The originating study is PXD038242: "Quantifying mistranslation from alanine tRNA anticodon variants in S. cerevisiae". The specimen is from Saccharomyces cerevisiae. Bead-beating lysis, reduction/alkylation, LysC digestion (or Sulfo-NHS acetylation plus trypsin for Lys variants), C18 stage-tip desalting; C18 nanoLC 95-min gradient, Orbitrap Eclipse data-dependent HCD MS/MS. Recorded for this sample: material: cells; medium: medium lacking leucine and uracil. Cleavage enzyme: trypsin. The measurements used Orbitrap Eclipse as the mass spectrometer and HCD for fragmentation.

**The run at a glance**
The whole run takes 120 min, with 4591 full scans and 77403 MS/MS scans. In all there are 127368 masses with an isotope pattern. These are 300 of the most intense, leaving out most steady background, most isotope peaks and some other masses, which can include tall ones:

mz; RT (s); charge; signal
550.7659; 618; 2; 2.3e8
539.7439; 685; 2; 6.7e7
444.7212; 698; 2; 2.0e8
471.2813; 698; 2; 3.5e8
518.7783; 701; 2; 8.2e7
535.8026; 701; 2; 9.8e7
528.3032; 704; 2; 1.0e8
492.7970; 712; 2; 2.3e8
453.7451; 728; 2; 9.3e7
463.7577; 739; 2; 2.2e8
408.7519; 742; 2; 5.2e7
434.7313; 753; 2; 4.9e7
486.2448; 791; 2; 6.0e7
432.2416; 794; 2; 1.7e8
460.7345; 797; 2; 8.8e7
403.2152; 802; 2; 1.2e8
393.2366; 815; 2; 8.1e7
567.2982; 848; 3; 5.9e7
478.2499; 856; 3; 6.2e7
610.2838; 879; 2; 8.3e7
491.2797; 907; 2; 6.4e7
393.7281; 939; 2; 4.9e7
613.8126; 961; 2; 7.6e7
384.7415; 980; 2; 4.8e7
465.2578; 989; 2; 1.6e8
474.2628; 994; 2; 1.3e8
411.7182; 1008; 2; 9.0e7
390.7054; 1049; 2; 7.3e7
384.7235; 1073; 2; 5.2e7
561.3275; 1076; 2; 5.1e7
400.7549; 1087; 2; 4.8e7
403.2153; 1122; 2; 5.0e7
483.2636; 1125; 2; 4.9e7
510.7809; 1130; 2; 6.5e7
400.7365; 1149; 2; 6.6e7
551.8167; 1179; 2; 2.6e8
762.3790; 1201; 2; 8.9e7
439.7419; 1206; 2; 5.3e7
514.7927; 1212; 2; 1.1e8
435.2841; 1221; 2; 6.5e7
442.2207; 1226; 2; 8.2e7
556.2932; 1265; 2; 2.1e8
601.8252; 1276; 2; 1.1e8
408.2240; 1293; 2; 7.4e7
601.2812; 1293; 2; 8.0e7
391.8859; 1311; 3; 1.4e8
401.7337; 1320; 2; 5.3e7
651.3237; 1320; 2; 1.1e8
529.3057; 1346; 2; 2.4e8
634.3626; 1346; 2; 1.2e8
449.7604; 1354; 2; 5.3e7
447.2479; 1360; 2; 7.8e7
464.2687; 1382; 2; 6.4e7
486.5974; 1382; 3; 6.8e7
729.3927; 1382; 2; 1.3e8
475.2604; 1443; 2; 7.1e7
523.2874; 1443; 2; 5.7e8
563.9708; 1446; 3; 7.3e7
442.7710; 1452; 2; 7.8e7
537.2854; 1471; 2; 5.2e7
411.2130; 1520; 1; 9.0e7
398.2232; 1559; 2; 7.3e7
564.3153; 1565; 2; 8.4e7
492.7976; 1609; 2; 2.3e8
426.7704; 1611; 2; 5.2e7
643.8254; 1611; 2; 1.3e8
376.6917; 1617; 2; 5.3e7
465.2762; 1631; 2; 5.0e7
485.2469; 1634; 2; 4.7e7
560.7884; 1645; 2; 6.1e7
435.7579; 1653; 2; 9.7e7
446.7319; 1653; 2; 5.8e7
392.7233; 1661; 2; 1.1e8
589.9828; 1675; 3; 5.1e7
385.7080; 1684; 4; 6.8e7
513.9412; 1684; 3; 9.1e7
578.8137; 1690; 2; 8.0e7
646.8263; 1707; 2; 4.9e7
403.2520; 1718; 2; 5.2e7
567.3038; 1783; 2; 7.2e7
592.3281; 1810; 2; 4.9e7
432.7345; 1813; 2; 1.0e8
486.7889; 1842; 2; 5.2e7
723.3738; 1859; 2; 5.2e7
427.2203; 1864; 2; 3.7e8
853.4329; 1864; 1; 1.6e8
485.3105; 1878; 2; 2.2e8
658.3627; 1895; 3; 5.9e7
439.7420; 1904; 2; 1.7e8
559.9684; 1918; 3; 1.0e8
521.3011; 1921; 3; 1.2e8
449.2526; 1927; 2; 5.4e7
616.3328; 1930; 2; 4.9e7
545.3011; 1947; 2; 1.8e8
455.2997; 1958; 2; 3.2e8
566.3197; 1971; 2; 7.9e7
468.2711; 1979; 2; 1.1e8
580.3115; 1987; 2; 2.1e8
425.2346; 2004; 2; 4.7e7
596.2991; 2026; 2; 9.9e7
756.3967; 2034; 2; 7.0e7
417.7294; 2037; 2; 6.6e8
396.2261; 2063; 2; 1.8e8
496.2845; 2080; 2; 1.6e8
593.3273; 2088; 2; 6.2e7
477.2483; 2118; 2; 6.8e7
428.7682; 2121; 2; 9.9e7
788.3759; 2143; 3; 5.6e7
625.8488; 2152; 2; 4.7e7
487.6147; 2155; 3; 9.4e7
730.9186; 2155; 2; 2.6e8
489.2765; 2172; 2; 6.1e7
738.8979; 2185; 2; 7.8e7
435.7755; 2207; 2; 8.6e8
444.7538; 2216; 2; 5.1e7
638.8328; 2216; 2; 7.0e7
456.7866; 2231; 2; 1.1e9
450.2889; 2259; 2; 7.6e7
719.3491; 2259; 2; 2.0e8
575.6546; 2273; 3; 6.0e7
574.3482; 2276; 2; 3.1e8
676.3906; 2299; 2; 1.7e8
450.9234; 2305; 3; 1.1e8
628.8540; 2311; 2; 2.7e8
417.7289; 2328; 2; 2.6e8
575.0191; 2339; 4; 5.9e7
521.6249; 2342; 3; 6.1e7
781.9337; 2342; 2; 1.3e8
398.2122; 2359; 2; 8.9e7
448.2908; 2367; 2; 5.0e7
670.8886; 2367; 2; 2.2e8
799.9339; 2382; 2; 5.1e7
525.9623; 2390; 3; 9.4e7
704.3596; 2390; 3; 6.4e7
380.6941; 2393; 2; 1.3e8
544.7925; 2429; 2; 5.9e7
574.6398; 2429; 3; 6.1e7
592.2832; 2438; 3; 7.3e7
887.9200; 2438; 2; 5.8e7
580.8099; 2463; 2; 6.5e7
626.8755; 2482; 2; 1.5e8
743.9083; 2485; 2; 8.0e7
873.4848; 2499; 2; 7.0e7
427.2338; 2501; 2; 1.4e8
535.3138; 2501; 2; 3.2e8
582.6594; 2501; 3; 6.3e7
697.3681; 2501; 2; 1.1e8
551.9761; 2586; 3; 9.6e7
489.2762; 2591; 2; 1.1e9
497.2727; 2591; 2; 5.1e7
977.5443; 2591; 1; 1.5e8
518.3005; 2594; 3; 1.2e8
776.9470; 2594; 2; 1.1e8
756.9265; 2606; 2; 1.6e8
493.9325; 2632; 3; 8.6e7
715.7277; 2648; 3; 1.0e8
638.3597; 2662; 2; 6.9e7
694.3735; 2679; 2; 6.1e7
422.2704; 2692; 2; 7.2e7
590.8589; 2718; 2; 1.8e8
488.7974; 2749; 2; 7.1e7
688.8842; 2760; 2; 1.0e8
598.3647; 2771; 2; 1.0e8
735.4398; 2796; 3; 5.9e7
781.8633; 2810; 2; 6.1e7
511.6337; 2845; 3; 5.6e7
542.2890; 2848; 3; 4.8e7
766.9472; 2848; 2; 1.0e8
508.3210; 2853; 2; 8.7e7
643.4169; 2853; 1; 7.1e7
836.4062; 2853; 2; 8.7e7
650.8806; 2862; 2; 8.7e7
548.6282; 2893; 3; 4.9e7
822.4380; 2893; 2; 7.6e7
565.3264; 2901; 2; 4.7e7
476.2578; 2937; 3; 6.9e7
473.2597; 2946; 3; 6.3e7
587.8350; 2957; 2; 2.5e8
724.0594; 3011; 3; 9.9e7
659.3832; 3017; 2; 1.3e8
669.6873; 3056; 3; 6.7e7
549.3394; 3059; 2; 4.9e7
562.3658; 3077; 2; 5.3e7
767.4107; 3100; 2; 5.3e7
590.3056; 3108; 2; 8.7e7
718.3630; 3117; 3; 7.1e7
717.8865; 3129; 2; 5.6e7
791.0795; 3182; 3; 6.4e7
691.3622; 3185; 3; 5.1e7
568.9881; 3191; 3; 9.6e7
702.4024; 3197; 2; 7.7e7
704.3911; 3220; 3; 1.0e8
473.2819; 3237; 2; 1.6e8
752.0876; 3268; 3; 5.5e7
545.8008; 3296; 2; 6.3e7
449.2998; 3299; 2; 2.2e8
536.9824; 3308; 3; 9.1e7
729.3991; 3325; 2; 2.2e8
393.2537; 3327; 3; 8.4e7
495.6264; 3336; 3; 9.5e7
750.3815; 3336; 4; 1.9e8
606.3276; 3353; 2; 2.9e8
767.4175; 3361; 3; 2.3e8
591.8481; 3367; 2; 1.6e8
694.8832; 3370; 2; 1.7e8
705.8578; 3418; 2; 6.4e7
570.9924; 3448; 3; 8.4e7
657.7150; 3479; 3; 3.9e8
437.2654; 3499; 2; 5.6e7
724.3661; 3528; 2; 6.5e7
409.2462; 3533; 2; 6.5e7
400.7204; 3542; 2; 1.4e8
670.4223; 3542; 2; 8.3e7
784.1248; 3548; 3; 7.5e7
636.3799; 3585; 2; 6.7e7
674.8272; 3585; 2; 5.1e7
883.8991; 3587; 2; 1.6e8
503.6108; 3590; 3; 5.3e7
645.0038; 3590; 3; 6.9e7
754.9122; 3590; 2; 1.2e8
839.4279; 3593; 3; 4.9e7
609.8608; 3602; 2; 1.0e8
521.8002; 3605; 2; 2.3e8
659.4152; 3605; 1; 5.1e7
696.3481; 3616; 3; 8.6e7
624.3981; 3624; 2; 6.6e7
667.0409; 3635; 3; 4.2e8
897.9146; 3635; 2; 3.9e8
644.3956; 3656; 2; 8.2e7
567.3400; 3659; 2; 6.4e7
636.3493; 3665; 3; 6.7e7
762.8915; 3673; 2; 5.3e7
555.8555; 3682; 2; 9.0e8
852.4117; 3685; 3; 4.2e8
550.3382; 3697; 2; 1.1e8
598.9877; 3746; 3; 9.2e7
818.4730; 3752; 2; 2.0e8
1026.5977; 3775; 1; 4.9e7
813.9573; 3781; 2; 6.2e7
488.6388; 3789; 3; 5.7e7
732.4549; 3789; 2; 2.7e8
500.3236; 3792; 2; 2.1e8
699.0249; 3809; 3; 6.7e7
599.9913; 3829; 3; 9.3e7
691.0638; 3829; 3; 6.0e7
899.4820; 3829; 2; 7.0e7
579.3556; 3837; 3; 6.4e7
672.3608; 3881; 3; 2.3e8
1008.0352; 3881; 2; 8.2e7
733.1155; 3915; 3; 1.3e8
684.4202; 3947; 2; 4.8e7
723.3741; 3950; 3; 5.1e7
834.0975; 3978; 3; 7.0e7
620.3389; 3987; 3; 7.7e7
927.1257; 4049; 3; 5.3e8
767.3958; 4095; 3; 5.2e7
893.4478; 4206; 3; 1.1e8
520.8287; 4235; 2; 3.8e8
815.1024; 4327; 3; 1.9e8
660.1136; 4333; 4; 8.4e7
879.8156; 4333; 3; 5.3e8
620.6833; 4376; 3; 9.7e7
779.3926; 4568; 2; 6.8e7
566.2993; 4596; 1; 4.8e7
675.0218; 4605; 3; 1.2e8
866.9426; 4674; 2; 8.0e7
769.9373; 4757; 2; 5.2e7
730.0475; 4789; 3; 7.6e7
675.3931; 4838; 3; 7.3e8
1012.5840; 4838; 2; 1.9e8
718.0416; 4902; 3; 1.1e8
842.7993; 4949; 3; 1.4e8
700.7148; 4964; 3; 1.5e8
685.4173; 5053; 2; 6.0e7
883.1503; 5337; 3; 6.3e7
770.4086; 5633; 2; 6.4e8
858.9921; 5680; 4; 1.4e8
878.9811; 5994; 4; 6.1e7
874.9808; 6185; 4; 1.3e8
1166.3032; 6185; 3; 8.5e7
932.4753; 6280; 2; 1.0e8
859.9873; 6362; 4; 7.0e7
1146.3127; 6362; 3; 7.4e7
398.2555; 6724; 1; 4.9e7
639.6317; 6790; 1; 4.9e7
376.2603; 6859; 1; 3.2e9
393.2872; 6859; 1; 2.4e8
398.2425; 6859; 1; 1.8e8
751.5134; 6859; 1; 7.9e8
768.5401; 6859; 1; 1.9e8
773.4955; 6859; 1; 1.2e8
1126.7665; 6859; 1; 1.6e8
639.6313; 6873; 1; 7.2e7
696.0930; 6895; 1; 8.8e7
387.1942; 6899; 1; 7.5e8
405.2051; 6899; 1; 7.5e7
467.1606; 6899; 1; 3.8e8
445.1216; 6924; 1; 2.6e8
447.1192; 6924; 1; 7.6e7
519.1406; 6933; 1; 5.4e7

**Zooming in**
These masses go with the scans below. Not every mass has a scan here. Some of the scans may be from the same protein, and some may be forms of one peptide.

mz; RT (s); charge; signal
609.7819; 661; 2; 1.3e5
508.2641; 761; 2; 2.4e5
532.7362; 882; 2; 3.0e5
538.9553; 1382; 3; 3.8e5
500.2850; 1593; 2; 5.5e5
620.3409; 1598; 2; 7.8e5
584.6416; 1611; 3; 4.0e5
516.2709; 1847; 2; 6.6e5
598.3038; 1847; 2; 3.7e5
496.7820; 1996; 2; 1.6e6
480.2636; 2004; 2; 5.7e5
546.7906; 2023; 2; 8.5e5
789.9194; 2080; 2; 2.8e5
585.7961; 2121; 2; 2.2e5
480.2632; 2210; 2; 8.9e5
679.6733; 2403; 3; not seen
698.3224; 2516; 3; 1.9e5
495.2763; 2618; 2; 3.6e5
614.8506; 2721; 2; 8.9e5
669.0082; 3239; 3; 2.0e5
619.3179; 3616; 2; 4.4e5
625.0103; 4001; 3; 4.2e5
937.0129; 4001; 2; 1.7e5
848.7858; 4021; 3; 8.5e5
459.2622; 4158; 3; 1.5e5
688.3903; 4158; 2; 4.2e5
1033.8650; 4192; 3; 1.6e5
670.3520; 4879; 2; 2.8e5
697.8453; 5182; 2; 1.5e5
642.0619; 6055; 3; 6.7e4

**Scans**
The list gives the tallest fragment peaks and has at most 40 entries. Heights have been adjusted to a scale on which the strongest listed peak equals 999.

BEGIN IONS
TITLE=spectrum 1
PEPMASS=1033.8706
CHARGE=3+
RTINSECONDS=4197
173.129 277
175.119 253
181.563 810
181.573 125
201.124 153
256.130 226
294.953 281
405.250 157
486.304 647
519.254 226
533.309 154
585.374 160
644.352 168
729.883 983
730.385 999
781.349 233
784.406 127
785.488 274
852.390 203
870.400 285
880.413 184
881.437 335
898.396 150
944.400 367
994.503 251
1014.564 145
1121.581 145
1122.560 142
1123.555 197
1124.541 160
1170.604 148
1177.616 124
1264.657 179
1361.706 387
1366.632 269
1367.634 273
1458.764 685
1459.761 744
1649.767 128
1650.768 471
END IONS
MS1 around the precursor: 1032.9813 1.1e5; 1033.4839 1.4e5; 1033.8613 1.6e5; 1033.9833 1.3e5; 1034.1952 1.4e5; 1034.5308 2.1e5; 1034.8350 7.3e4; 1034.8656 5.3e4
Potential peptides:
* TATISAESPPPLQYNAPPSYNDTVVPLTR [90%]
Labelled peaks: {"175.12": "y1+", "256.13": "b3-H2O+", "405.25": "int. PPPL", "486.30": "y4+", "519.25": "int. LQYN", "533.31": "int. PPPLQ", "585.37": "y5+", "729.88": "y13++", "730.39": "y13++ 13C", "785.49": "y7+", "1014.56": "y9+", "1121.58": "y20++", "1177.62": "y10+", "1264.66": "y11+", "1361.71": "y12+", "1458.76": "y13+", "1459.76": "y13+ 13C"}

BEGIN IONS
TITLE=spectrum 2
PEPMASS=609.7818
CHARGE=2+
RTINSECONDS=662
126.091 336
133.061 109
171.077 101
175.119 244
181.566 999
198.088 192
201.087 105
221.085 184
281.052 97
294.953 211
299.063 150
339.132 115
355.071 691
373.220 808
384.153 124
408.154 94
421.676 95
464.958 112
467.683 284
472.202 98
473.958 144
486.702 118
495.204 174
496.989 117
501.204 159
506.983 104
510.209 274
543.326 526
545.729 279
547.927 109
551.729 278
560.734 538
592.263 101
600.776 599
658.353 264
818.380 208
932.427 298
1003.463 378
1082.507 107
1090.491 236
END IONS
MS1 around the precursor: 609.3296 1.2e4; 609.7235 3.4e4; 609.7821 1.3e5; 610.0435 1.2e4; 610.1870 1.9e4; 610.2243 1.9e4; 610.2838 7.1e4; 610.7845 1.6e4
Potential peptides:
* QSANC(+57.02)DK(+42.01)PTR [99%]
Labelled peaks: {"126.09": "imm(K(ac)-NH3)", "175.12": "y1+", "198.09": "b2-H2O+", "373.22": "y3+", "384.15": "b4-NH3+", "472.20": "b8++", "543.33": "y4+", "600.78": "precursor-H2O++", "658.35": "y5+", "818.38": "y6+", "932.43": "y7+", "1003.46": "y8+", "1090.49": "y9+"}

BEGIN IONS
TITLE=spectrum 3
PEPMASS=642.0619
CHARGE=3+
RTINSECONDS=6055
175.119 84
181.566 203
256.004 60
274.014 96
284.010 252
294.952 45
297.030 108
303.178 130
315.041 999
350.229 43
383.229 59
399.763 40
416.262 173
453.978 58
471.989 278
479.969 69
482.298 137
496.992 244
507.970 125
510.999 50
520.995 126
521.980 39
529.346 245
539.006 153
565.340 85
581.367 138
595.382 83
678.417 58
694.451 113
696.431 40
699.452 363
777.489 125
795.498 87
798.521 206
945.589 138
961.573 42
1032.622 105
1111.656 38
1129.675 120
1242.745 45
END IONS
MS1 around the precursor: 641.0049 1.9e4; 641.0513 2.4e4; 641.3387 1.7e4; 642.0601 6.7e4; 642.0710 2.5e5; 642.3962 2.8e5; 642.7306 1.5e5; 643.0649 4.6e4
Potential peptides:
* VPLTAVLTPSFVK(+42.01)LLQR [99%]
Labelled peaks: {"175.12": "y1+", "303.18": "y2+", "350.23": "y5++", "383.23": "int. PLTA", "399.76": "y6++", "416.26": "y3+", "482.30": "b5+", "529.35": "y4+", "565.34": "y9++", "581.37": "b6+", "595.38": "int. PLTAVL", "694.45": "b7+", "699.45": "y5+", "777.49": "b8-H2O+", "795.50": "b8+", "798.52": "y6+", "945.59": "y7+", "961.57": "b10-H2O+", "1032.62": "y8+", "1111.66": "y9-H2O+", "1129.68": "y9+"}

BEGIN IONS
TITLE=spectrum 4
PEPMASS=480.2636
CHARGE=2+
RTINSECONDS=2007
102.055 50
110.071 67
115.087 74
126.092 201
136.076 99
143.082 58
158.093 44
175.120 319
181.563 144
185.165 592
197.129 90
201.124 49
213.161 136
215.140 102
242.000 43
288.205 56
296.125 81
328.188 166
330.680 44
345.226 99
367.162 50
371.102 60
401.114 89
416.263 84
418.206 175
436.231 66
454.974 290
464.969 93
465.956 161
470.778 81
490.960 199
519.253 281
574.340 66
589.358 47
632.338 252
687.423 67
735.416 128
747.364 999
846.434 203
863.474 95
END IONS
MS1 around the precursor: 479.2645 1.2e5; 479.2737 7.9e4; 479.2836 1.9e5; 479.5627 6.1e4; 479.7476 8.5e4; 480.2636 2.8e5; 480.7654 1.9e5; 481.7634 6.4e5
Potential peptides:
* LVDLTGADR [99%]
Labelled peaks: {"158.09": "y1-NH3+", "175.12": "y1+", "185.17": "a2+", "197.13": "int. LT-H2O", "213.16": "b2+", "215.14": "int. LT", "328.19": "b3+", "418.21": "y4+", "519.25": "y5+", "632.34": "y6+", "747.36": "y7+", "846.43": "y8+"}

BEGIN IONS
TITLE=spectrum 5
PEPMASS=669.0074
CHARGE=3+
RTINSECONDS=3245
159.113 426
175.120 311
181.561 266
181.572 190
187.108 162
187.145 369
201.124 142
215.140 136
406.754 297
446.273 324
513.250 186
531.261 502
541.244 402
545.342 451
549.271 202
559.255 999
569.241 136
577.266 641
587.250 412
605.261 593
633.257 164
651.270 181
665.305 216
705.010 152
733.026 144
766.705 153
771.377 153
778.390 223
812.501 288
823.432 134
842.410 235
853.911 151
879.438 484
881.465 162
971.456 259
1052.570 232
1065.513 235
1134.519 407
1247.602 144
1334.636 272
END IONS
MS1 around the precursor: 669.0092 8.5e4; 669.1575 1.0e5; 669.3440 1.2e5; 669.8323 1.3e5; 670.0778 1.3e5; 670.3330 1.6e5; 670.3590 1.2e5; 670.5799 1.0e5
Potential peptides:
* SVISGNLSLYEATAASHER [90%]
Labelled peaks: {"159.11": "a2+", "175.12": "y1+", "187.11": "b2+", "559.26": "y10-NH3++", "771.38": "y7+", "842.41": "y8+", "971.46": "y9+", "1134.52": "y10+", "1247.60": "y11+", "1334.64": "y12+"}

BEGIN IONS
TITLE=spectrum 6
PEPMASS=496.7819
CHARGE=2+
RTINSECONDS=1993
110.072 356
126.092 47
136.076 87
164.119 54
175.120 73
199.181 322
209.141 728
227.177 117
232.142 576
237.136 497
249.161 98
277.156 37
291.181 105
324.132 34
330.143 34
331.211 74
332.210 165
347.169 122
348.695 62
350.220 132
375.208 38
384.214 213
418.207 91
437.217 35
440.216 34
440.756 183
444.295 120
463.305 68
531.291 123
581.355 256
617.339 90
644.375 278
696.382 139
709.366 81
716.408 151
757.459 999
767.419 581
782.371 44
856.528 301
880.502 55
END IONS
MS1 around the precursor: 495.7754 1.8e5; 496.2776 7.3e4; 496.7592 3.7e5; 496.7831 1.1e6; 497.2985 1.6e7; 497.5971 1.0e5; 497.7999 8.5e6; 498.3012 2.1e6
Potential peptides:
* YLVGNVTAR [90%]
Labelled peaks: {"136.08": "imm(Y)", "175.12": "y1+", "249.16": "a2+", "277.16": "b2+", "617.34": "y6+", "716.41": "y7+"}

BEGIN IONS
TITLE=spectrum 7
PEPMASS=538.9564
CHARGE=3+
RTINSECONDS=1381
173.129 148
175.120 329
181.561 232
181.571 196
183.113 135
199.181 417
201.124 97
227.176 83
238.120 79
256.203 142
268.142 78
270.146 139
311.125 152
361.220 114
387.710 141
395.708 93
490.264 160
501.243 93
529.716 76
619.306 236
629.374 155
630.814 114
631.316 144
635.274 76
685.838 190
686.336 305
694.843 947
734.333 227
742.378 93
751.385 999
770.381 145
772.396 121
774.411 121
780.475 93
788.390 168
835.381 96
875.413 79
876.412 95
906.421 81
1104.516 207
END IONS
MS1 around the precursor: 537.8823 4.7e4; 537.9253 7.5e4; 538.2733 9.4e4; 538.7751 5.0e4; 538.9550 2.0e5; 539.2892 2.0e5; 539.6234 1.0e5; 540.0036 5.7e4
Potential peptides:
* ILQRPTATDEESVR [99%]
Labelled peaks: {"175.12": "y1+", "199.18": "a2+", "227.18": "b2+", "270.15": "int. PTA", "361.22": "y3+", "490.26": "y4+", "619.31": "y5+", "630.81": "y11++", "631.32": "y11++ 13C", "685.84": "y12-H2O++", "686.34": "y12-NH3++", "694.84": "y12++", "734.33": "y6+", "742.38": "y13-H2O++", "751.39": "y13++", "780.48": "b7+", "835.38": "y7+", "906.42": "y8+", "1104.52": "y10+"}

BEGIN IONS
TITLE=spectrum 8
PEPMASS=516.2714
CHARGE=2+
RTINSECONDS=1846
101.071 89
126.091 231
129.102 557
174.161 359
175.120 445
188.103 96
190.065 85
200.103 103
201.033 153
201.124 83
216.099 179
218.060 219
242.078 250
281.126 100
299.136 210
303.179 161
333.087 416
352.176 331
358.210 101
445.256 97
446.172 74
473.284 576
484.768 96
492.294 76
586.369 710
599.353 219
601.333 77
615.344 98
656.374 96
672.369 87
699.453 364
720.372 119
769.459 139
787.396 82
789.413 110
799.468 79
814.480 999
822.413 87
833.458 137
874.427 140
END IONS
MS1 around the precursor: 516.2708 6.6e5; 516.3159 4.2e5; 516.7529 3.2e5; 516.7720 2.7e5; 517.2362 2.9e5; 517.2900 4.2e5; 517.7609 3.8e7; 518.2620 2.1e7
Potential peptides:
* GC(+57.02)DLLK(+42.01)QR [99%]
Labelled peaks: {"101.07": "imm(Q)", "126.09": "imm(K(ac)-NH3)", "175.12": "y1+", "190.07": "a2+", "218.06": "b2+", "303.18": "y2+", "333.09": "b3+", "446.17": "b4+", "473.28": "y3+", "586.37": "y4+", "699.45": "y5+", "814.48": "y6+"}

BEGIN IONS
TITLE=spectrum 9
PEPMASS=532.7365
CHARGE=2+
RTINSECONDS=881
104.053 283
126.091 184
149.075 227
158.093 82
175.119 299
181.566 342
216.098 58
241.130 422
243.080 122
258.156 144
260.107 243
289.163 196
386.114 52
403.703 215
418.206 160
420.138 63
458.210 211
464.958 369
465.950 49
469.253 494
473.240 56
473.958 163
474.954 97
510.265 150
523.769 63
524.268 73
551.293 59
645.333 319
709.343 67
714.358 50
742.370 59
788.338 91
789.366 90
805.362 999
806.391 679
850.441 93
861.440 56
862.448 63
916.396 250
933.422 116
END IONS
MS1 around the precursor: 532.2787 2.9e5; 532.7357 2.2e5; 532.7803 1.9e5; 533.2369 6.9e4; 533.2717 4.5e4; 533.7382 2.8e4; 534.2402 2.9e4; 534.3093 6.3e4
Potential peptides:
* MQC(+57.02)NLENR [99%]
Labelled peaks: {"104.05": "imm(M)", "158.09": "y1-NH3+", "175.12": "y1+", "243.08": "b2-NH3+", "260.11": "b2+", "289.16": "y2+", "418.21": "y3+", "420.14": "b3+", "458.21": "y7-H2O++", "645.33": "y5+", "788.34": "y6-NH3+", "805.36": "y6+", "916.40": "y7-NH3+", "933.42": "y7+"}

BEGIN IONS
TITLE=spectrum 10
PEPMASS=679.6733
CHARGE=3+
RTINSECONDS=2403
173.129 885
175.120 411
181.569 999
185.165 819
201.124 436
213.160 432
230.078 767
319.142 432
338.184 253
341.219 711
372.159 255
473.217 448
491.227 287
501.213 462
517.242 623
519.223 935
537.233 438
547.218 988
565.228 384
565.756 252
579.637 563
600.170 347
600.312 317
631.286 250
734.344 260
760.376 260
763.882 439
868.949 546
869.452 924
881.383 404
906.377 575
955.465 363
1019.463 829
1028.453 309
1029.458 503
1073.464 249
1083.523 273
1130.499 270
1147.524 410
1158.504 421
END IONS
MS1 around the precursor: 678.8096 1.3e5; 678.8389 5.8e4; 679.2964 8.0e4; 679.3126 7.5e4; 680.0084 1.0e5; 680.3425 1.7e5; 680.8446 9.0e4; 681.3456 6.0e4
Potential peptides:
* DNAPLK(+42.01)K(+42.01)LDSHTQSGGER [35%]
* something else [65%]
Labelled peaks: {"175.12": "y1+", "230.08": "b2+", "537.23": "y10++", "579.64": "y15+++", "734.34": "y7+", "763.88": "y13++", "868.95": "y15++", "869.45": "y15++ 13C", "1073.46": "y10+"}

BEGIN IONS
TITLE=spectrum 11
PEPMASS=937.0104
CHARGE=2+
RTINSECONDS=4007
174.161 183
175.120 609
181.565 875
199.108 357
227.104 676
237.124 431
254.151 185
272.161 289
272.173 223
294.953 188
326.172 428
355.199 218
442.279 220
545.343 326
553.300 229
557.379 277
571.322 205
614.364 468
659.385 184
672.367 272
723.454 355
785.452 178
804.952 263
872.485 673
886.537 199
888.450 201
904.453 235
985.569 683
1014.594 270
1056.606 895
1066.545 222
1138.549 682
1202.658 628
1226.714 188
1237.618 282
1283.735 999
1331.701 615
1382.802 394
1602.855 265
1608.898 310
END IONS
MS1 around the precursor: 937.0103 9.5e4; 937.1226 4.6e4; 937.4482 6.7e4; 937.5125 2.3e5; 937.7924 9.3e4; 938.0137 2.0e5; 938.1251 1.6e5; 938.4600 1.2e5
Potential peptides:
* TYPEVGK(+42.01)ALSLTEK(+42.01)PR [90%]
Labelled peaks: {"175.12": "y1+", "199.11": "int. PE-CO", "227.10": "int. PE", "237.12": "a2+", "254.15": "int. ALS-H2O", "272.16": "int. ALS", "272.17": "y2+", "326.17": "int. PEV", "442.28": "y3+", "553.30": "int. PEVGK(+42.01)", "571.32": "y4+", "672.37": "y5+", "785.45": "y6+", "804.95": "y14++", "872.49": "y7+", "888.45": "b8+", "985.57": "y8+", "1056.61": "y9+", "1226.71": "y10+", "1283.74": "y11+", "1382.80": "y12+", "1608.90": "y14+"}

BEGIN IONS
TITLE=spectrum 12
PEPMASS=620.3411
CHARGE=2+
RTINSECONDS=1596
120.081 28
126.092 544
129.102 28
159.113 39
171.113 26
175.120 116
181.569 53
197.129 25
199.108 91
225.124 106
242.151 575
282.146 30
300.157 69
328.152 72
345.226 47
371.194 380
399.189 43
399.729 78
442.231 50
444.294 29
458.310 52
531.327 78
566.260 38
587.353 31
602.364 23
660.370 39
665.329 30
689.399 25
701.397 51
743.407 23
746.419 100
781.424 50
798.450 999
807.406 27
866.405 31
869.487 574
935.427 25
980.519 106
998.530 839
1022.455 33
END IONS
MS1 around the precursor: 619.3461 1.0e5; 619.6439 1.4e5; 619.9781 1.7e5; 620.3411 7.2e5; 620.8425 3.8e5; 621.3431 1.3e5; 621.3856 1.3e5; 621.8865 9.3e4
Potential peptides:
* AK(+42.01)EAPNELK(+42.01)R [90%]
Labelled peaks: {"126.09": "imm(K(ac)-NH3)", "175.12": "y1+", "225.12": "b2-NH3+", "242.15": "b2+", "282.15": "int. K(+42.01)E-H2O", "300.16": "int. K(+42.01)E", "345.23": "y2+", "371.19": "b3+", "399.73": "y6++", "442.23": "b4+", "458.31": "y3+", "587.35": "y4+", "701.40": "y5+", "781.42": "y6-NH3+", "798.45": "y6+", "869.49": "y7+", "980.52": "y8-H2O+", "998.53": "y8+"}

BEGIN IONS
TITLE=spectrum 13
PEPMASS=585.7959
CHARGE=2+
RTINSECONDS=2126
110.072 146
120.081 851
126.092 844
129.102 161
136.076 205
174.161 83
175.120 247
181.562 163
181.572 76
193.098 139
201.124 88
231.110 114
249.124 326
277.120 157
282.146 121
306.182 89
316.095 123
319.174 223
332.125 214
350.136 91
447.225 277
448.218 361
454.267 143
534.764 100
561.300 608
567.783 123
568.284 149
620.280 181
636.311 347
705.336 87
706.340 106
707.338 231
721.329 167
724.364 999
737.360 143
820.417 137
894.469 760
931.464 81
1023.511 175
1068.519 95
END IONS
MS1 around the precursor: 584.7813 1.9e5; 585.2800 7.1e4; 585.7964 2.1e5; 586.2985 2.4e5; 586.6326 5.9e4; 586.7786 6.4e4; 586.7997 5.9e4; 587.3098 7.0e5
Potential peptides:
* FEK(+42.01)YIEGSR [99%]
Labelled peaks: {"120.08": "imm(F)", "126.09": "imm(K(ac)-NH3)", "136.08": "imm(Y)", "175.12": "y1+", "249.12": "a2+", "277.12": "b2+", "319.17": "y3+", "447.23": "b3+", "448.22": "y4+", "561.30": "y5+", "706.34": "b5-NH3+", "707.34": "y6-NH3+", "724.36": "y6+", "894.47": "y7+", "1023.51": "y8+"}

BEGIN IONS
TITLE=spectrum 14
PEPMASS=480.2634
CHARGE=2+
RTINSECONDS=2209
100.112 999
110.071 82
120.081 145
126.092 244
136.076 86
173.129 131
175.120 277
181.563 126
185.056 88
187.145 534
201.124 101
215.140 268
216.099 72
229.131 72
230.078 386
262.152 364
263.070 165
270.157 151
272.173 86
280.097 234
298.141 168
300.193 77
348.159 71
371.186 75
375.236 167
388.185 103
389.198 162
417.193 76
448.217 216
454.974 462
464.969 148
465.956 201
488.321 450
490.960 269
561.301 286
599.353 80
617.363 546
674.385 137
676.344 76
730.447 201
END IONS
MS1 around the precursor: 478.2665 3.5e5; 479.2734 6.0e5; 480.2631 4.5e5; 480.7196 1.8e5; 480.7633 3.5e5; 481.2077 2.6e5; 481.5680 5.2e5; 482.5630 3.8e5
Potential peptides:
* DNIEITVR [90%]
Labelled peaks: {"175.12": "y1+", "230.08": "b2+", "375.24": "y3+", "488.32": "y4+", "599.35": "y5-H2O+", "617.36": "y5+", "730.45": "y6+"}

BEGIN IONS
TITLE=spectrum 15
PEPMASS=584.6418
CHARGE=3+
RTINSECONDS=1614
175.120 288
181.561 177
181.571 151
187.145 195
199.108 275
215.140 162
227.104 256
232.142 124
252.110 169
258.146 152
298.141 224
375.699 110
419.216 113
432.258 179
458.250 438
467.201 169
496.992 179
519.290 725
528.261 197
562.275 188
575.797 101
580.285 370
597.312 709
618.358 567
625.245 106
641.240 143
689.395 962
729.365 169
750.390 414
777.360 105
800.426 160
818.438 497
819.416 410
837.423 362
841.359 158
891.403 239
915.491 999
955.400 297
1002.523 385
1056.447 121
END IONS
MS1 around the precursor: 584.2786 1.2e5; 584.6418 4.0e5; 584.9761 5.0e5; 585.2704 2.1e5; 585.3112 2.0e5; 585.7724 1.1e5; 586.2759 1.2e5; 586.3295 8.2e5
Potential peptides:
* HNNTLK(+42.01)SPEAVSK(+42.01)SR [90%]
Labelled peaks: {"175.12": "y1+", "187.15": "int. TL-CO", "199.11": "int. PE-CO", "215.14": "int. TL", "227.10": "int. PE", "252.11": "b2+", "258.15": "int. K(+42.01)S", "298.14": "int. PEA", "375.70": "b6++", "419.22": "b7++", "432.26": "y3+", "458.25": "y8++", "467.20": "b4+", "519.29": "y4+", "562.28": "b5-H2O+", "580.29": "b5+", "618.36": "y5+", "689.40": "y6+", "750.39": "b6+", "800.43": "y7-H2O+", "818.44": "y7+", "819.42": "b7-H2O+", "837.42": "b7+", "915.49": "y8+", "1002.52": "y9+"}

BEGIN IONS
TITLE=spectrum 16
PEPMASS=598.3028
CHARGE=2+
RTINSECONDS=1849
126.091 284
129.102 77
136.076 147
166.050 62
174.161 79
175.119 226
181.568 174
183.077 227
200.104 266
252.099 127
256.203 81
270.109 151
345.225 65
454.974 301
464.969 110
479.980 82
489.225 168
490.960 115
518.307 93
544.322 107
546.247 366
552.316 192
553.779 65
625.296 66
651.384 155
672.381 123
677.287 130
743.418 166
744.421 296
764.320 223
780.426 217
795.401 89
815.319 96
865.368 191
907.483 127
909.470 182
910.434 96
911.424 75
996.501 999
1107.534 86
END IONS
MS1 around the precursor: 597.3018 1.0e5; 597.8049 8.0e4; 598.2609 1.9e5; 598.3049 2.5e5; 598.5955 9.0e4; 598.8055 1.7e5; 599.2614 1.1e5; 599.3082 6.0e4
Potential peptides:
* AQSEEVTYLR [99%]
Labelled peaks: {"136.08": "imm(Y)", "175.12": "y1+", "183.08": "b2-NH3+", "200.10": "b2+", "270.11": "b3-NH3+", "552.32": "y4+", "553.78": "y9-H2O++", "651.38": "y5+", "780.43": "y6+", "909.47": "y7+", "996.50": "y8+", "1107.53": "y9-NH3+"}
Probably mixed in: ELHQM(+15.99)C(+57.02)LTSMGPC(+57.02)GR/3 at m/z 598.26, with y4+ 489.23, y5+ 546.25, y6+ 677.29, y7+ 764.32, b6+ 815.32, y8+ 865.37

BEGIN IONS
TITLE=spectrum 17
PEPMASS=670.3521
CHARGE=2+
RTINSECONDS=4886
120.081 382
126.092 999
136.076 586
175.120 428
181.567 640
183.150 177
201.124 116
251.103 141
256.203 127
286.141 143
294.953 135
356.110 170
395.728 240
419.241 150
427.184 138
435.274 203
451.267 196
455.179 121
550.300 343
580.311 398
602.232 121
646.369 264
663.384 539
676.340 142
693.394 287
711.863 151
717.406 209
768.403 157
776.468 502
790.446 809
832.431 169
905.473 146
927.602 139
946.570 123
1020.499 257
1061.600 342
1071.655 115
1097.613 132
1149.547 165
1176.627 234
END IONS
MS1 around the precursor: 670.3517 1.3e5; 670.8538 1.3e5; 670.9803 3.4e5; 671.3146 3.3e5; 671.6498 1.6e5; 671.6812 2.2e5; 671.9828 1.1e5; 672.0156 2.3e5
Potential peptides:
* YDDK(+42.01)LLDFIR [99%]
Labelled peaks: {"120.08": "imm(F)", "126.09": "imm(K(ac)-NH3)", "136.08": "imm(Y)", "175.12": "y1+", "251.10": "a2+", "435.27": "y3+", "550.30": "y4+", "580.31": "y9-NH3++", "663.38": "y5+", "776.47": "y6+", "946.57": "y7+", "1061.60": "y8+", "1176.63": "y9+"}
Probably mixed in: EEDVELFEDDPIEYIR/3 at m/z 670.98, with y3+ 451.27, b5+ 602.23, y5+ 693.39, y6+ 790.45, y7+ 905.47, y8+ 1020.50, y9+ 1149.55

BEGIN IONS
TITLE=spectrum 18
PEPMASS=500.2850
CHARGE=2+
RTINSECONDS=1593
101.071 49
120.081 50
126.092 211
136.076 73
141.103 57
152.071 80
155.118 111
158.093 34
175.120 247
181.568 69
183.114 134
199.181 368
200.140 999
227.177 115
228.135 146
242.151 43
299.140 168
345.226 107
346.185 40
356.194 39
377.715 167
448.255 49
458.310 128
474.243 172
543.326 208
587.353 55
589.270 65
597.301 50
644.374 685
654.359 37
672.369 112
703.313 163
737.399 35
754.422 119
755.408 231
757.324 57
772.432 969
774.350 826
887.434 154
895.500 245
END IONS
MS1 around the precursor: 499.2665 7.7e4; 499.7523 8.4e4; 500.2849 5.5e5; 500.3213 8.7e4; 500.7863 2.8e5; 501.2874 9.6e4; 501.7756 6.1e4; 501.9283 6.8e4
Potential peptides:
* NIQGELK(+42.01)R [98%]
Labelled peaks: {"101.07": "imm(Q)", "126.09": "imm(K(ac)-NH3)", "158.09": "y1-NH3+", "175.12": "y1+", "200.14": "a2+", "228.14": "b2+", "242.15": "int. IQ", "345.23": "y2+", "356.19": "b3+", "377.72": "y6-H2O++", "458.31": "y3+", "587.35": "y4+", "644.37": "y5+", "754.42": "y6-H2O+", "755.41": "y6-NH3+", "772.43": "y6+"}

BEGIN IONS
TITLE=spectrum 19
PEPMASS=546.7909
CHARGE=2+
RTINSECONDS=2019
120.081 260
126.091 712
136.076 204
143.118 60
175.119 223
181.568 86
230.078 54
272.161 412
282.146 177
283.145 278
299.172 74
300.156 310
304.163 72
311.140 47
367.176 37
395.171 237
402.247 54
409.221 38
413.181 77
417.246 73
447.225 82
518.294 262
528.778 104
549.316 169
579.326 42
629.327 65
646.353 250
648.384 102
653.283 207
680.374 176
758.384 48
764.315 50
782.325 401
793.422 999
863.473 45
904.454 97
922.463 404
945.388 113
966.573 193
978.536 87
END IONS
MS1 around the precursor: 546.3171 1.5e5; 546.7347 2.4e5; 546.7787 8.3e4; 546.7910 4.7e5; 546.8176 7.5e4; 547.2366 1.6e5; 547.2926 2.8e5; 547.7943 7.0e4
Potential peptides:
* K(+42.01)EFQTLER [95%]
Labelled peaks: {"120.08": "imm(F)", "126.09": "imm(K(ac)-NH3)", "143.12": "a1+", "175.12": "y1+", "272.16": "a2+", "282.15": "b2-H2O+", "300.16": "b2+", "304.16": "y2+", "417.25": "y3+", "447.23": "b3+", "518.29": "y4+", "629.33": "y5-NH3+", "646.35": "y5+", "793.42": "y6+", "904.45": "y7-H2O+", "922.46": "y7+"}

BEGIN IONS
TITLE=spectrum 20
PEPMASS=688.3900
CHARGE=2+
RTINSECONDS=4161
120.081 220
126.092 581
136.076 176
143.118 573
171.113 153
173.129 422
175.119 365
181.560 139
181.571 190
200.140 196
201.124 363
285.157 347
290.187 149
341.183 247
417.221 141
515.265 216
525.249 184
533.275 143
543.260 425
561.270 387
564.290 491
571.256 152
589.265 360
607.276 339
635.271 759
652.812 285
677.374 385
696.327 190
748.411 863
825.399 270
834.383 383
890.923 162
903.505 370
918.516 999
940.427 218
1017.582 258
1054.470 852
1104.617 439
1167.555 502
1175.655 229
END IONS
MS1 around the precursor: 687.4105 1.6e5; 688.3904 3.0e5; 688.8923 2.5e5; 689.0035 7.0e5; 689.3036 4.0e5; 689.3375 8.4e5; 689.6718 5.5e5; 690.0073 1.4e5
Potential peptides:
* SLASVK(+42.01)AIFNQR [99%]
Labelled peaks: {"120.08": "imm(F)", "126.09": "imm(K(ac)-NH3)", "143.12": "imm(K(ac))", "173.13": "a2+", "175.12": "y1+", "201.12": "b2+", "341.18": "b4-H2O+", "417.22": "y3+", "564.29": "y4+", "677.37": "y5+", "748.41": "y6+", "918.52": "y7+", "1017.58": "y8+", "1104.62": "y9+", "1175.66": "y10+"}

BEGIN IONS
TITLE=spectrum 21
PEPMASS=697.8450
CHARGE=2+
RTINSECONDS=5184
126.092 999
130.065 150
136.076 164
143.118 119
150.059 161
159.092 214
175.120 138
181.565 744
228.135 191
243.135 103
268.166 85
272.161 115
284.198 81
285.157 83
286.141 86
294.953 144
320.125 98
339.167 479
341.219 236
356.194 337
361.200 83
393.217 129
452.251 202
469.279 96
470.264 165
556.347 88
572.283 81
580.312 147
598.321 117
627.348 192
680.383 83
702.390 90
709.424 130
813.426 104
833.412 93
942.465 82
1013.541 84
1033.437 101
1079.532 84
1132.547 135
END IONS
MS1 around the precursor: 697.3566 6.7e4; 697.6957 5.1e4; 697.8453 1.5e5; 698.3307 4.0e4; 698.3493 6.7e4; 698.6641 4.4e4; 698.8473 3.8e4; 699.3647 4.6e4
Potential peptides:
* TK(+42.01)GQK(+42.01)WFDGLM [35%]
* something else [65%]
Labelled peaks: {"126.09": "imm(K(ac)-NH3)", "143.12": "imm(K(ac))", "150.06": "y1+", "159.09": "imm(W)", "272.16": "b2+", "627.35": "b5+", "813.43": "b6+", "1132.55": "b9+"}

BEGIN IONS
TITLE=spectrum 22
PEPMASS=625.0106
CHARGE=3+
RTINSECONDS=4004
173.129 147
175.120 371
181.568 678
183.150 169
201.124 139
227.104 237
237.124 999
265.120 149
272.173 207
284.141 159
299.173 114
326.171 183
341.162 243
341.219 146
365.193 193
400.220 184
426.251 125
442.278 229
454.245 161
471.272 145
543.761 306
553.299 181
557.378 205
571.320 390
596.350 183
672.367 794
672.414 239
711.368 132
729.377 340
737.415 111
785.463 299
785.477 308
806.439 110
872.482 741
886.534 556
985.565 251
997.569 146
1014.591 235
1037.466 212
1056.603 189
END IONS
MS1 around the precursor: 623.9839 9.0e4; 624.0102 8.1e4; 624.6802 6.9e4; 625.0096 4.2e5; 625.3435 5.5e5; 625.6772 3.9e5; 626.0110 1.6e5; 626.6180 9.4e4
Same neutral mass as scan 11, at another charge and at about the same time. The peaks in common include that scan's y2+, y3+, y4+, y5+, y6+, y7+, y8+ and y9+.
Potential peptides:
* TYPEVGK(+42.01)ALSLTEK(+42.01)PR [90%]
Labelled peaks: {"173.13": "int. LS-CO", "175.12": "y1+", "201.12": "int. LS", "227.10": "int. PE", "237.12": "a2+", "265.12": "b2+", "272.17": "y2+", "299.17": "int. GK(+42.01)A", "326.17": "int. PEV", "442.28": "y3+", "553.30": "y4-H2O+", "571.32": "y4+", "672.37": "y5+", "785.46": "y6+", "872.48": "y7+", "985.57": "y8+", "1056.60": "y9+"}

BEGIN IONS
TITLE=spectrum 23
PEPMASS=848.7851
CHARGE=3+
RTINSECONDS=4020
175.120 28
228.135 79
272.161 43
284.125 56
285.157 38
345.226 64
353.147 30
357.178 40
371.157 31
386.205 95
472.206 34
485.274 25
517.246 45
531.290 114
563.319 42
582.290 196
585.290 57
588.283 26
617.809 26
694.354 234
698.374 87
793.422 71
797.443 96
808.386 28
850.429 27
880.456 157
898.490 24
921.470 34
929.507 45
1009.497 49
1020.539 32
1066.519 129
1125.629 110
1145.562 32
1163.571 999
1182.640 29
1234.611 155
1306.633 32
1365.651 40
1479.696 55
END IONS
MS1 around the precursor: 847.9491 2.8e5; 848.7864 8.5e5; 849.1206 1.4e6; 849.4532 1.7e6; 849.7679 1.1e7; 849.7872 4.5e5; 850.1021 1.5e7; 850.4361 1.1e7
Potential peptides:
* ELEHEK(+42.01)LVGGGDLPVDK(+42.01)EILNR [35%]
* something else [65%]
Labelled peaks: {"175.12": "y1+", "563.32": "y9++", "808.39": "b6+", "921.47": "b7+", "929.51": "y7+", "1020.54": "b8+", "1125.63": "y9+", "1306.63": "b12+"}

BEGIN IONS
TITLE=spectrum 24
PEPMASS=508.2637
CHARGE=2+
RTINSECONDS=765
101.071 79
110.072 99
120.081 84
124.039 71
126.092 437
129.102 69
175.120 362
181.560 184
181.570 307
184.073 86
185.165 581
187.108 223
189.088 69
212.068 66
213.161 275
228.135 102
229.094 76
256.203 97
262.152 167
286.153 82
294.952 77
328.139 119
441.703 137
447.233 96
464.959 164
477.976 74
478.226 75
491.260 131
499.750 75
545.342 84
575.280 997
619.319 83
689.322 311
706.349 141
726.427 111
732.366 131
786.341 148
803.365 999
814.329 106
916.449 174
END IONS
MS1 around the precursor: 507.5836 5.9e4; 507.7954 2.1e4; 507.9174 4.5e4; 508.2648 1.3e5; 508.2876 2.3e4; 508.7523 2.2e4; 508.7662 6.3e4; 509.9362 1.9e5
Potential peptides:
* VLNNPSESR [99%]
Labelled peaks: {"175.12": "y1+", "185.17": "a2+", "213.16": "b2+", "228.14": "int. LN", "229.09": "int. NN", "262.15": "y2+", "478.23": "y4+", "499.75": "precursor-NH3++", "575.28": "y5+", "689.32": "y6+", "786.34": "y7-NH3+", "803.37": "y7+", "916.45": "y8+"}

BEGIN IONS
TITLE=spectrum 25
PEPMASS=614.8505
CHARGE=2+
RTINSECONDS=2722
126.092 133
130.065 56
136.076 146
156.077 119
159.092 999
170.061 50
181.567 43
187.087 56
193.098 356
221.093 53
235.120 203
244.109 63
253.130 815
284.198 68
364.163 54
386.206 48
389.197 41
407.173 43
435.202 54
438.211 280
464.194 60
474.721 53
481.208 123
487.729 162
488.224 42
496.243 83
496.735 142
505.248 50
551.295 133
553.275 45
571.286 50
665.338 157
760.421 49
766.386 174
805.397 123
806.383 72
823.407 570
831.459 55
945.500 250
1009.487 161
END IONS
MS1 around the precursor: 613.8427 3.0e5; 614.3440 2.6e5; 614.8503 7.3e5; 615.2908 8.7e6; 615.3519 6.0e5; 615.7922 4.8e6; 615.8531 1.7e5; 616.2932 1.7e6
Potential peptides:
* IK(+42.01)NATEELLR [85%]
* something else [15%]
Labelled peaks: {"126.09": "imm(K(ac)-NH3)", "284.20": "b2+", "760.42": "y6+", "831.46": "y7+", "945.50": "y8+"}

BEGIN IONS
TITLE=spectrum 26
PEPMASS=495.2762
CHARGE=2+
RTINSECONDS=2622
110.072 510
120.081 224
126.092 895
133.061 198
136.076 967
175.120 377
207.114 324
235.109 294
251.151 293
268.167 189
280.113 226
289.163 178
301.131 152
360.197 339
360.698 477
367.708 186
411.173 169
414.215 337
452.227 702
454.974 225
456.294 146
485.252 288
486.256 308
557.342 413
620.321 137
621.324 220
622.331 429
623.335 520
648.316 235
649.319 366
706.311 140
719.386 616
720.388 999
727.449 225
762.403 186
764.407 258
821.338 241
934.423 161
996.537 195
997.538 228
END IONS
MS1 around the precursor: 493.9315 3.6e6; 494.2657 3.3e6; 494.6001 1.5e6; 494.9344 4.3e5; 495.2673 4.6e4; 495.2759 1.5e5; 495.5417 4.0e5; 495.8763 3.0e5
Potential peptides:
* DFK(+42.01)TLAPR [90%]
Labelled peaks: {"120.08": "imm(F)", "126.09": "imm(K(ac)-NH3)", "175.12": "y1+", "235.11": "a2+", "456.29": "y4+", "557.34": "y5+", "727.45": "y6+"}

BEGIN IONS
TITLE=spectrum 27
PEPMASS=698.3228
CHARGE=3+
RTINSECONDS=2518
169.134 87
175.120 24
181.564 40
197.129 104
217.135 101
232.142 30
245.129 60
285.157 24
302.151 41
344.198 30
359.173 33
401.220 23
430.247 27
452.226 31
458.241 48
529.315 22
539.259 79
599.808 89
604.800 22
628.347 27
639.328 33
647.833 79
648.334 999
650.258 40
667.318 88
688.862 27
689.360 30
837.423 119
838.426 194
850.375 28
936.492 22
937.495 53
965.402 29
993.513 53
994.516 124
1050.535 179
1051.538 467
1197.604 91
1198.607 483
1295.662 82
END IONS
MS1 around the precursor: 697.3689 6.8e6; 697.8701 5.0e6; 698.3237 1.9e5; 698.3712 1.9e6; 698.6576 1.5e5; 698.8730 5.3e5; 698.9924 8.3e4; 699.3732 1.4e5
Potential peptides:
* (+42.01)-LANESSELNKDSIEEC(+57.02)GR [55%]
* LANESSELNK(+42.01)DSIEEC(+57.02)GR [35%]
Too few site-determining ions to place the modification firmly.
Labelled peaks under the best match: {"175.12": "y1+", "232.14": "y2+", "650.26": "y5+", "850.38": "y7+", "965.40": "y8+"}

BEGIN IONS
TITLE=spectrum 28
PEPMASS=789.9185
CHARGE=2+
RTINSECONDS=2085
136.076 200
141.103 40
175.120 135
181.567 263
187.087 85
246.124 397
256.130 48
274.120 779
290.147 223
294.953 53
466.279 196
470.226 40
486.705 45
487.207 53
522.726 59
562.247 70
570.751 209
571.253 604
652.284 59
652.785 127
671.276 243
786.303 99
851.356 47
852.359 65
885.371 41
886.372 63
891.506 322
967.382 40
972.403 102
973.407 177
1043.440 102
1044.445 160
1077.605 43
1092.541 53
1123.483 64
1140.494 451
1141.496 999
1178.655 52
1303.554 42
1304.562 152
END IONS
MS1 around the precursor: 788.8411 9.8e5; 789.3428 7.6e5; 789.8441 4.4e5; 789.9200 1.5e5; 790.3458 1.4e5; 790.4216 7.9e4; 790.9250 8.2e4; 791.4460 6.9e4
Potential peptides:
* ANAGSTSVPTNIPPPR [90%]
Labelled peaks: {"175.12": "y1+", "466.28": "y4+", "571.25": "b7-H2O+", "891.51": "y8+", "1077.61": "y10+", "1178.66": "y11+"}

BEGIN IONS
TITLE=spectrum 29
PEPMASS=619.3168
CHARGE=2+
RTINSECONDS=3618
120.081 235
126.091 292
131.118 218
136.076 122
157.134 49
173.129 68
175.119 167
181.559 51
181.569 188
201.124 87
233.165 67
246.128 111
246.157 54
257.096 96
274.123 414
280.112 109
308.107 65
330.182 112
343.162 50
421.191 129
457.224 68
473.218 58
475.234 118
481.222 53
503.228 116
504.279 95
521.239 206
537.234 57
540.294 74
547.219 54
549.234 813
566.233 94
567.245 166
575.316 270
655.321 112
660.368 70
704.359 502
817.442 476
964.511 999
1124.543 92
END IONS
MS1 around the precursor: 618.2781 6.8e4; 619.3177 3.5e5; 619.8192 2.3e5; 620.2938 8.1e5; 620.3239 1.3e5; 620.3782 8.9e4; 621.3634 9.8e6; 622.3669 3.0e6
Potential peptides:
* LC(+57.02)FIEASLER [99%]
Labelled peaks: {"120.08": "imm(F)", "173.13": "int. SL-CO", "175.12": "y1+", "201.12": "int. SL", "246.13": "a2+", "274.12": "b2+", "280.11": "int. C(+57.02)F-CO", "308.11": "int. C(+57.02)F", "421.19": "b3+", "504.28": "y4+", "575.32": "y5+", "704.36": "y6+", "817.44": "y7+", "964.51": "y8+", "1124.54": "y9+"}

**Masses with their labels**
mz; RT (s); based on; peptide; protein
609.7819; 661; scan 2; QSANC(+57.02)DK(+42.01)PTR; EKI1
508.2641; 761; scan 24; VLNNPSESR; ULP1
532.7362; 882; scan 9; MQC(+57.02)NLENR; MHP1
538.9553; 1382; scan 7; ILQRPTATDEESVR; CSN12
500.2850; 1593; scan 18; NIQGELK(+42.01)R; MHP1
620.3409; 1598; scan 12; AK(+42.01)EAPNELK(+42.01)R; MHP1
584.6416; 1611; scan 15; HNNTLK(+42.01)SPEAVSK(+42.01)SR; MHP1
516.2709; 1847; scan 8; GC(+57.02)DLLK(+42.01)QR; MHP1
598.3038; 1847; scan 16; AQSEEVTYLR; ULP1
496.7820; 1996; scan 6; YLVGNVTAR; FCY2
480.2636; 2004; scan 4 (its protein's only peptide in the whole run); LVDLTGADR; RKM5 (rests on one peptide)
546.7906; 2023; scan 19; K(+42.01)EFQTLER; VPS5
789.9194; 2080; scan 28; ANAGSTSVPTNIPPPR; MHP1
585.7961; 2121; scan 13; FEK(+42.01)YIEGSR; EKI1
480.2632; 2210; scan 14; DNIEITVR; ULP1
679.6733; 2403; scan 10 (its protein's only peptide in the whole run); DNAPLK(+42.01)K(+42.01)LDSHTQSGGER (only a guess); SMC5, if the peptide is right (rests on one peptide)
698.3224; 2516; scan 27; (+42.01)-LANESSELNKDSIEEC(+57.02)GR (site uncertain); CSN12
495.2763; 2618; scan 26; DFK(+42.01)TLAPR; ULP1
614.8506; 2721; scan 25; IK(+42.01)NATEELLR; CSN12
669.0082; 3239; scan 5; SVISGNLSLYEATAASHER; CSN12
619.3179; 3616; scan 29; LC(+57.02)FIEASLER; MHP1
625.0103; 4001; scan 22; TYPEVGK(+42.01)ALSLTEK(+42.01)PR; YDL124W
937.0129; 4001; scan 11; TYPEVGK(+42.01)ALSLTEK(+42.01)PR; YDL124W
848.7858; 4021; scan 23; ELEHEK(+42.01)LVGGGDLPVDK(+42.01)EILNR (only a guess); MHP1, if the peptide is right
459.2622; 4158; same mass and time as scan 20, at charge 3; SLASVK(+42.01)AIFNQR; VPS5
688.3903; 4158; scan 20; SLASVK(+42.01)AIFNQR; VPS5
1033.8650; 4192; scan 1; TATISAESPPPLQYNAPPSYNDTVVPLTR; MHP1
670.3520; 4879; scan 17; YDDK(+42.01)LLDFIR; CSN12
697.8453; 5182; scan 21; TK(+42.01)GQK(+42.01)WFDGLM (only a guess); NAT2, if the peptide is right
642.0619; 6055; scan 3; VPLTAVLTPSFVK(+42.01)LLQR; NAT2

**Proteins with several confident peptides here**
- Scans 1, 8, 9, 12, 15, 18, 28 and 29: 8 peptides of MAP-homologous protein 1 (MHP1, P43638). These scans cover residues 93-108, 191-219, 565-574, 782-789, 1040-1047 and 1126-1158 of its 1398 residues. Scan 23 may belong here too.
- Scans 2 and 13: 2 peptides of Ethanolamine kinase (EKI1, Q03764). These scans cover residues 32-41 and 202-210 of its 534 residues.
- Scans 5, 7, 17, 25 and 27: 5 peptides of Cop9 signalosome complex subunit 12 (CSN12, P47130). These scans cover residues 14-23, 35-48, 75-84, 118-135 and 306-324 of its 423 residues.
- Scans 14, 16, 24 and 26: 4 peptides of Ubiquitin-like-specific protease 1 (ULP1, Q02724). These scans cover residues 36-44, 262-271 and 431-446 of its 621 residues.
- Scans 19 and 20: 2 peptides of Vacuolar protein sorting-associated protein 5 (VPS5, Q92331). These scans cover residues 558-569 and 607-614 of its 675 residues.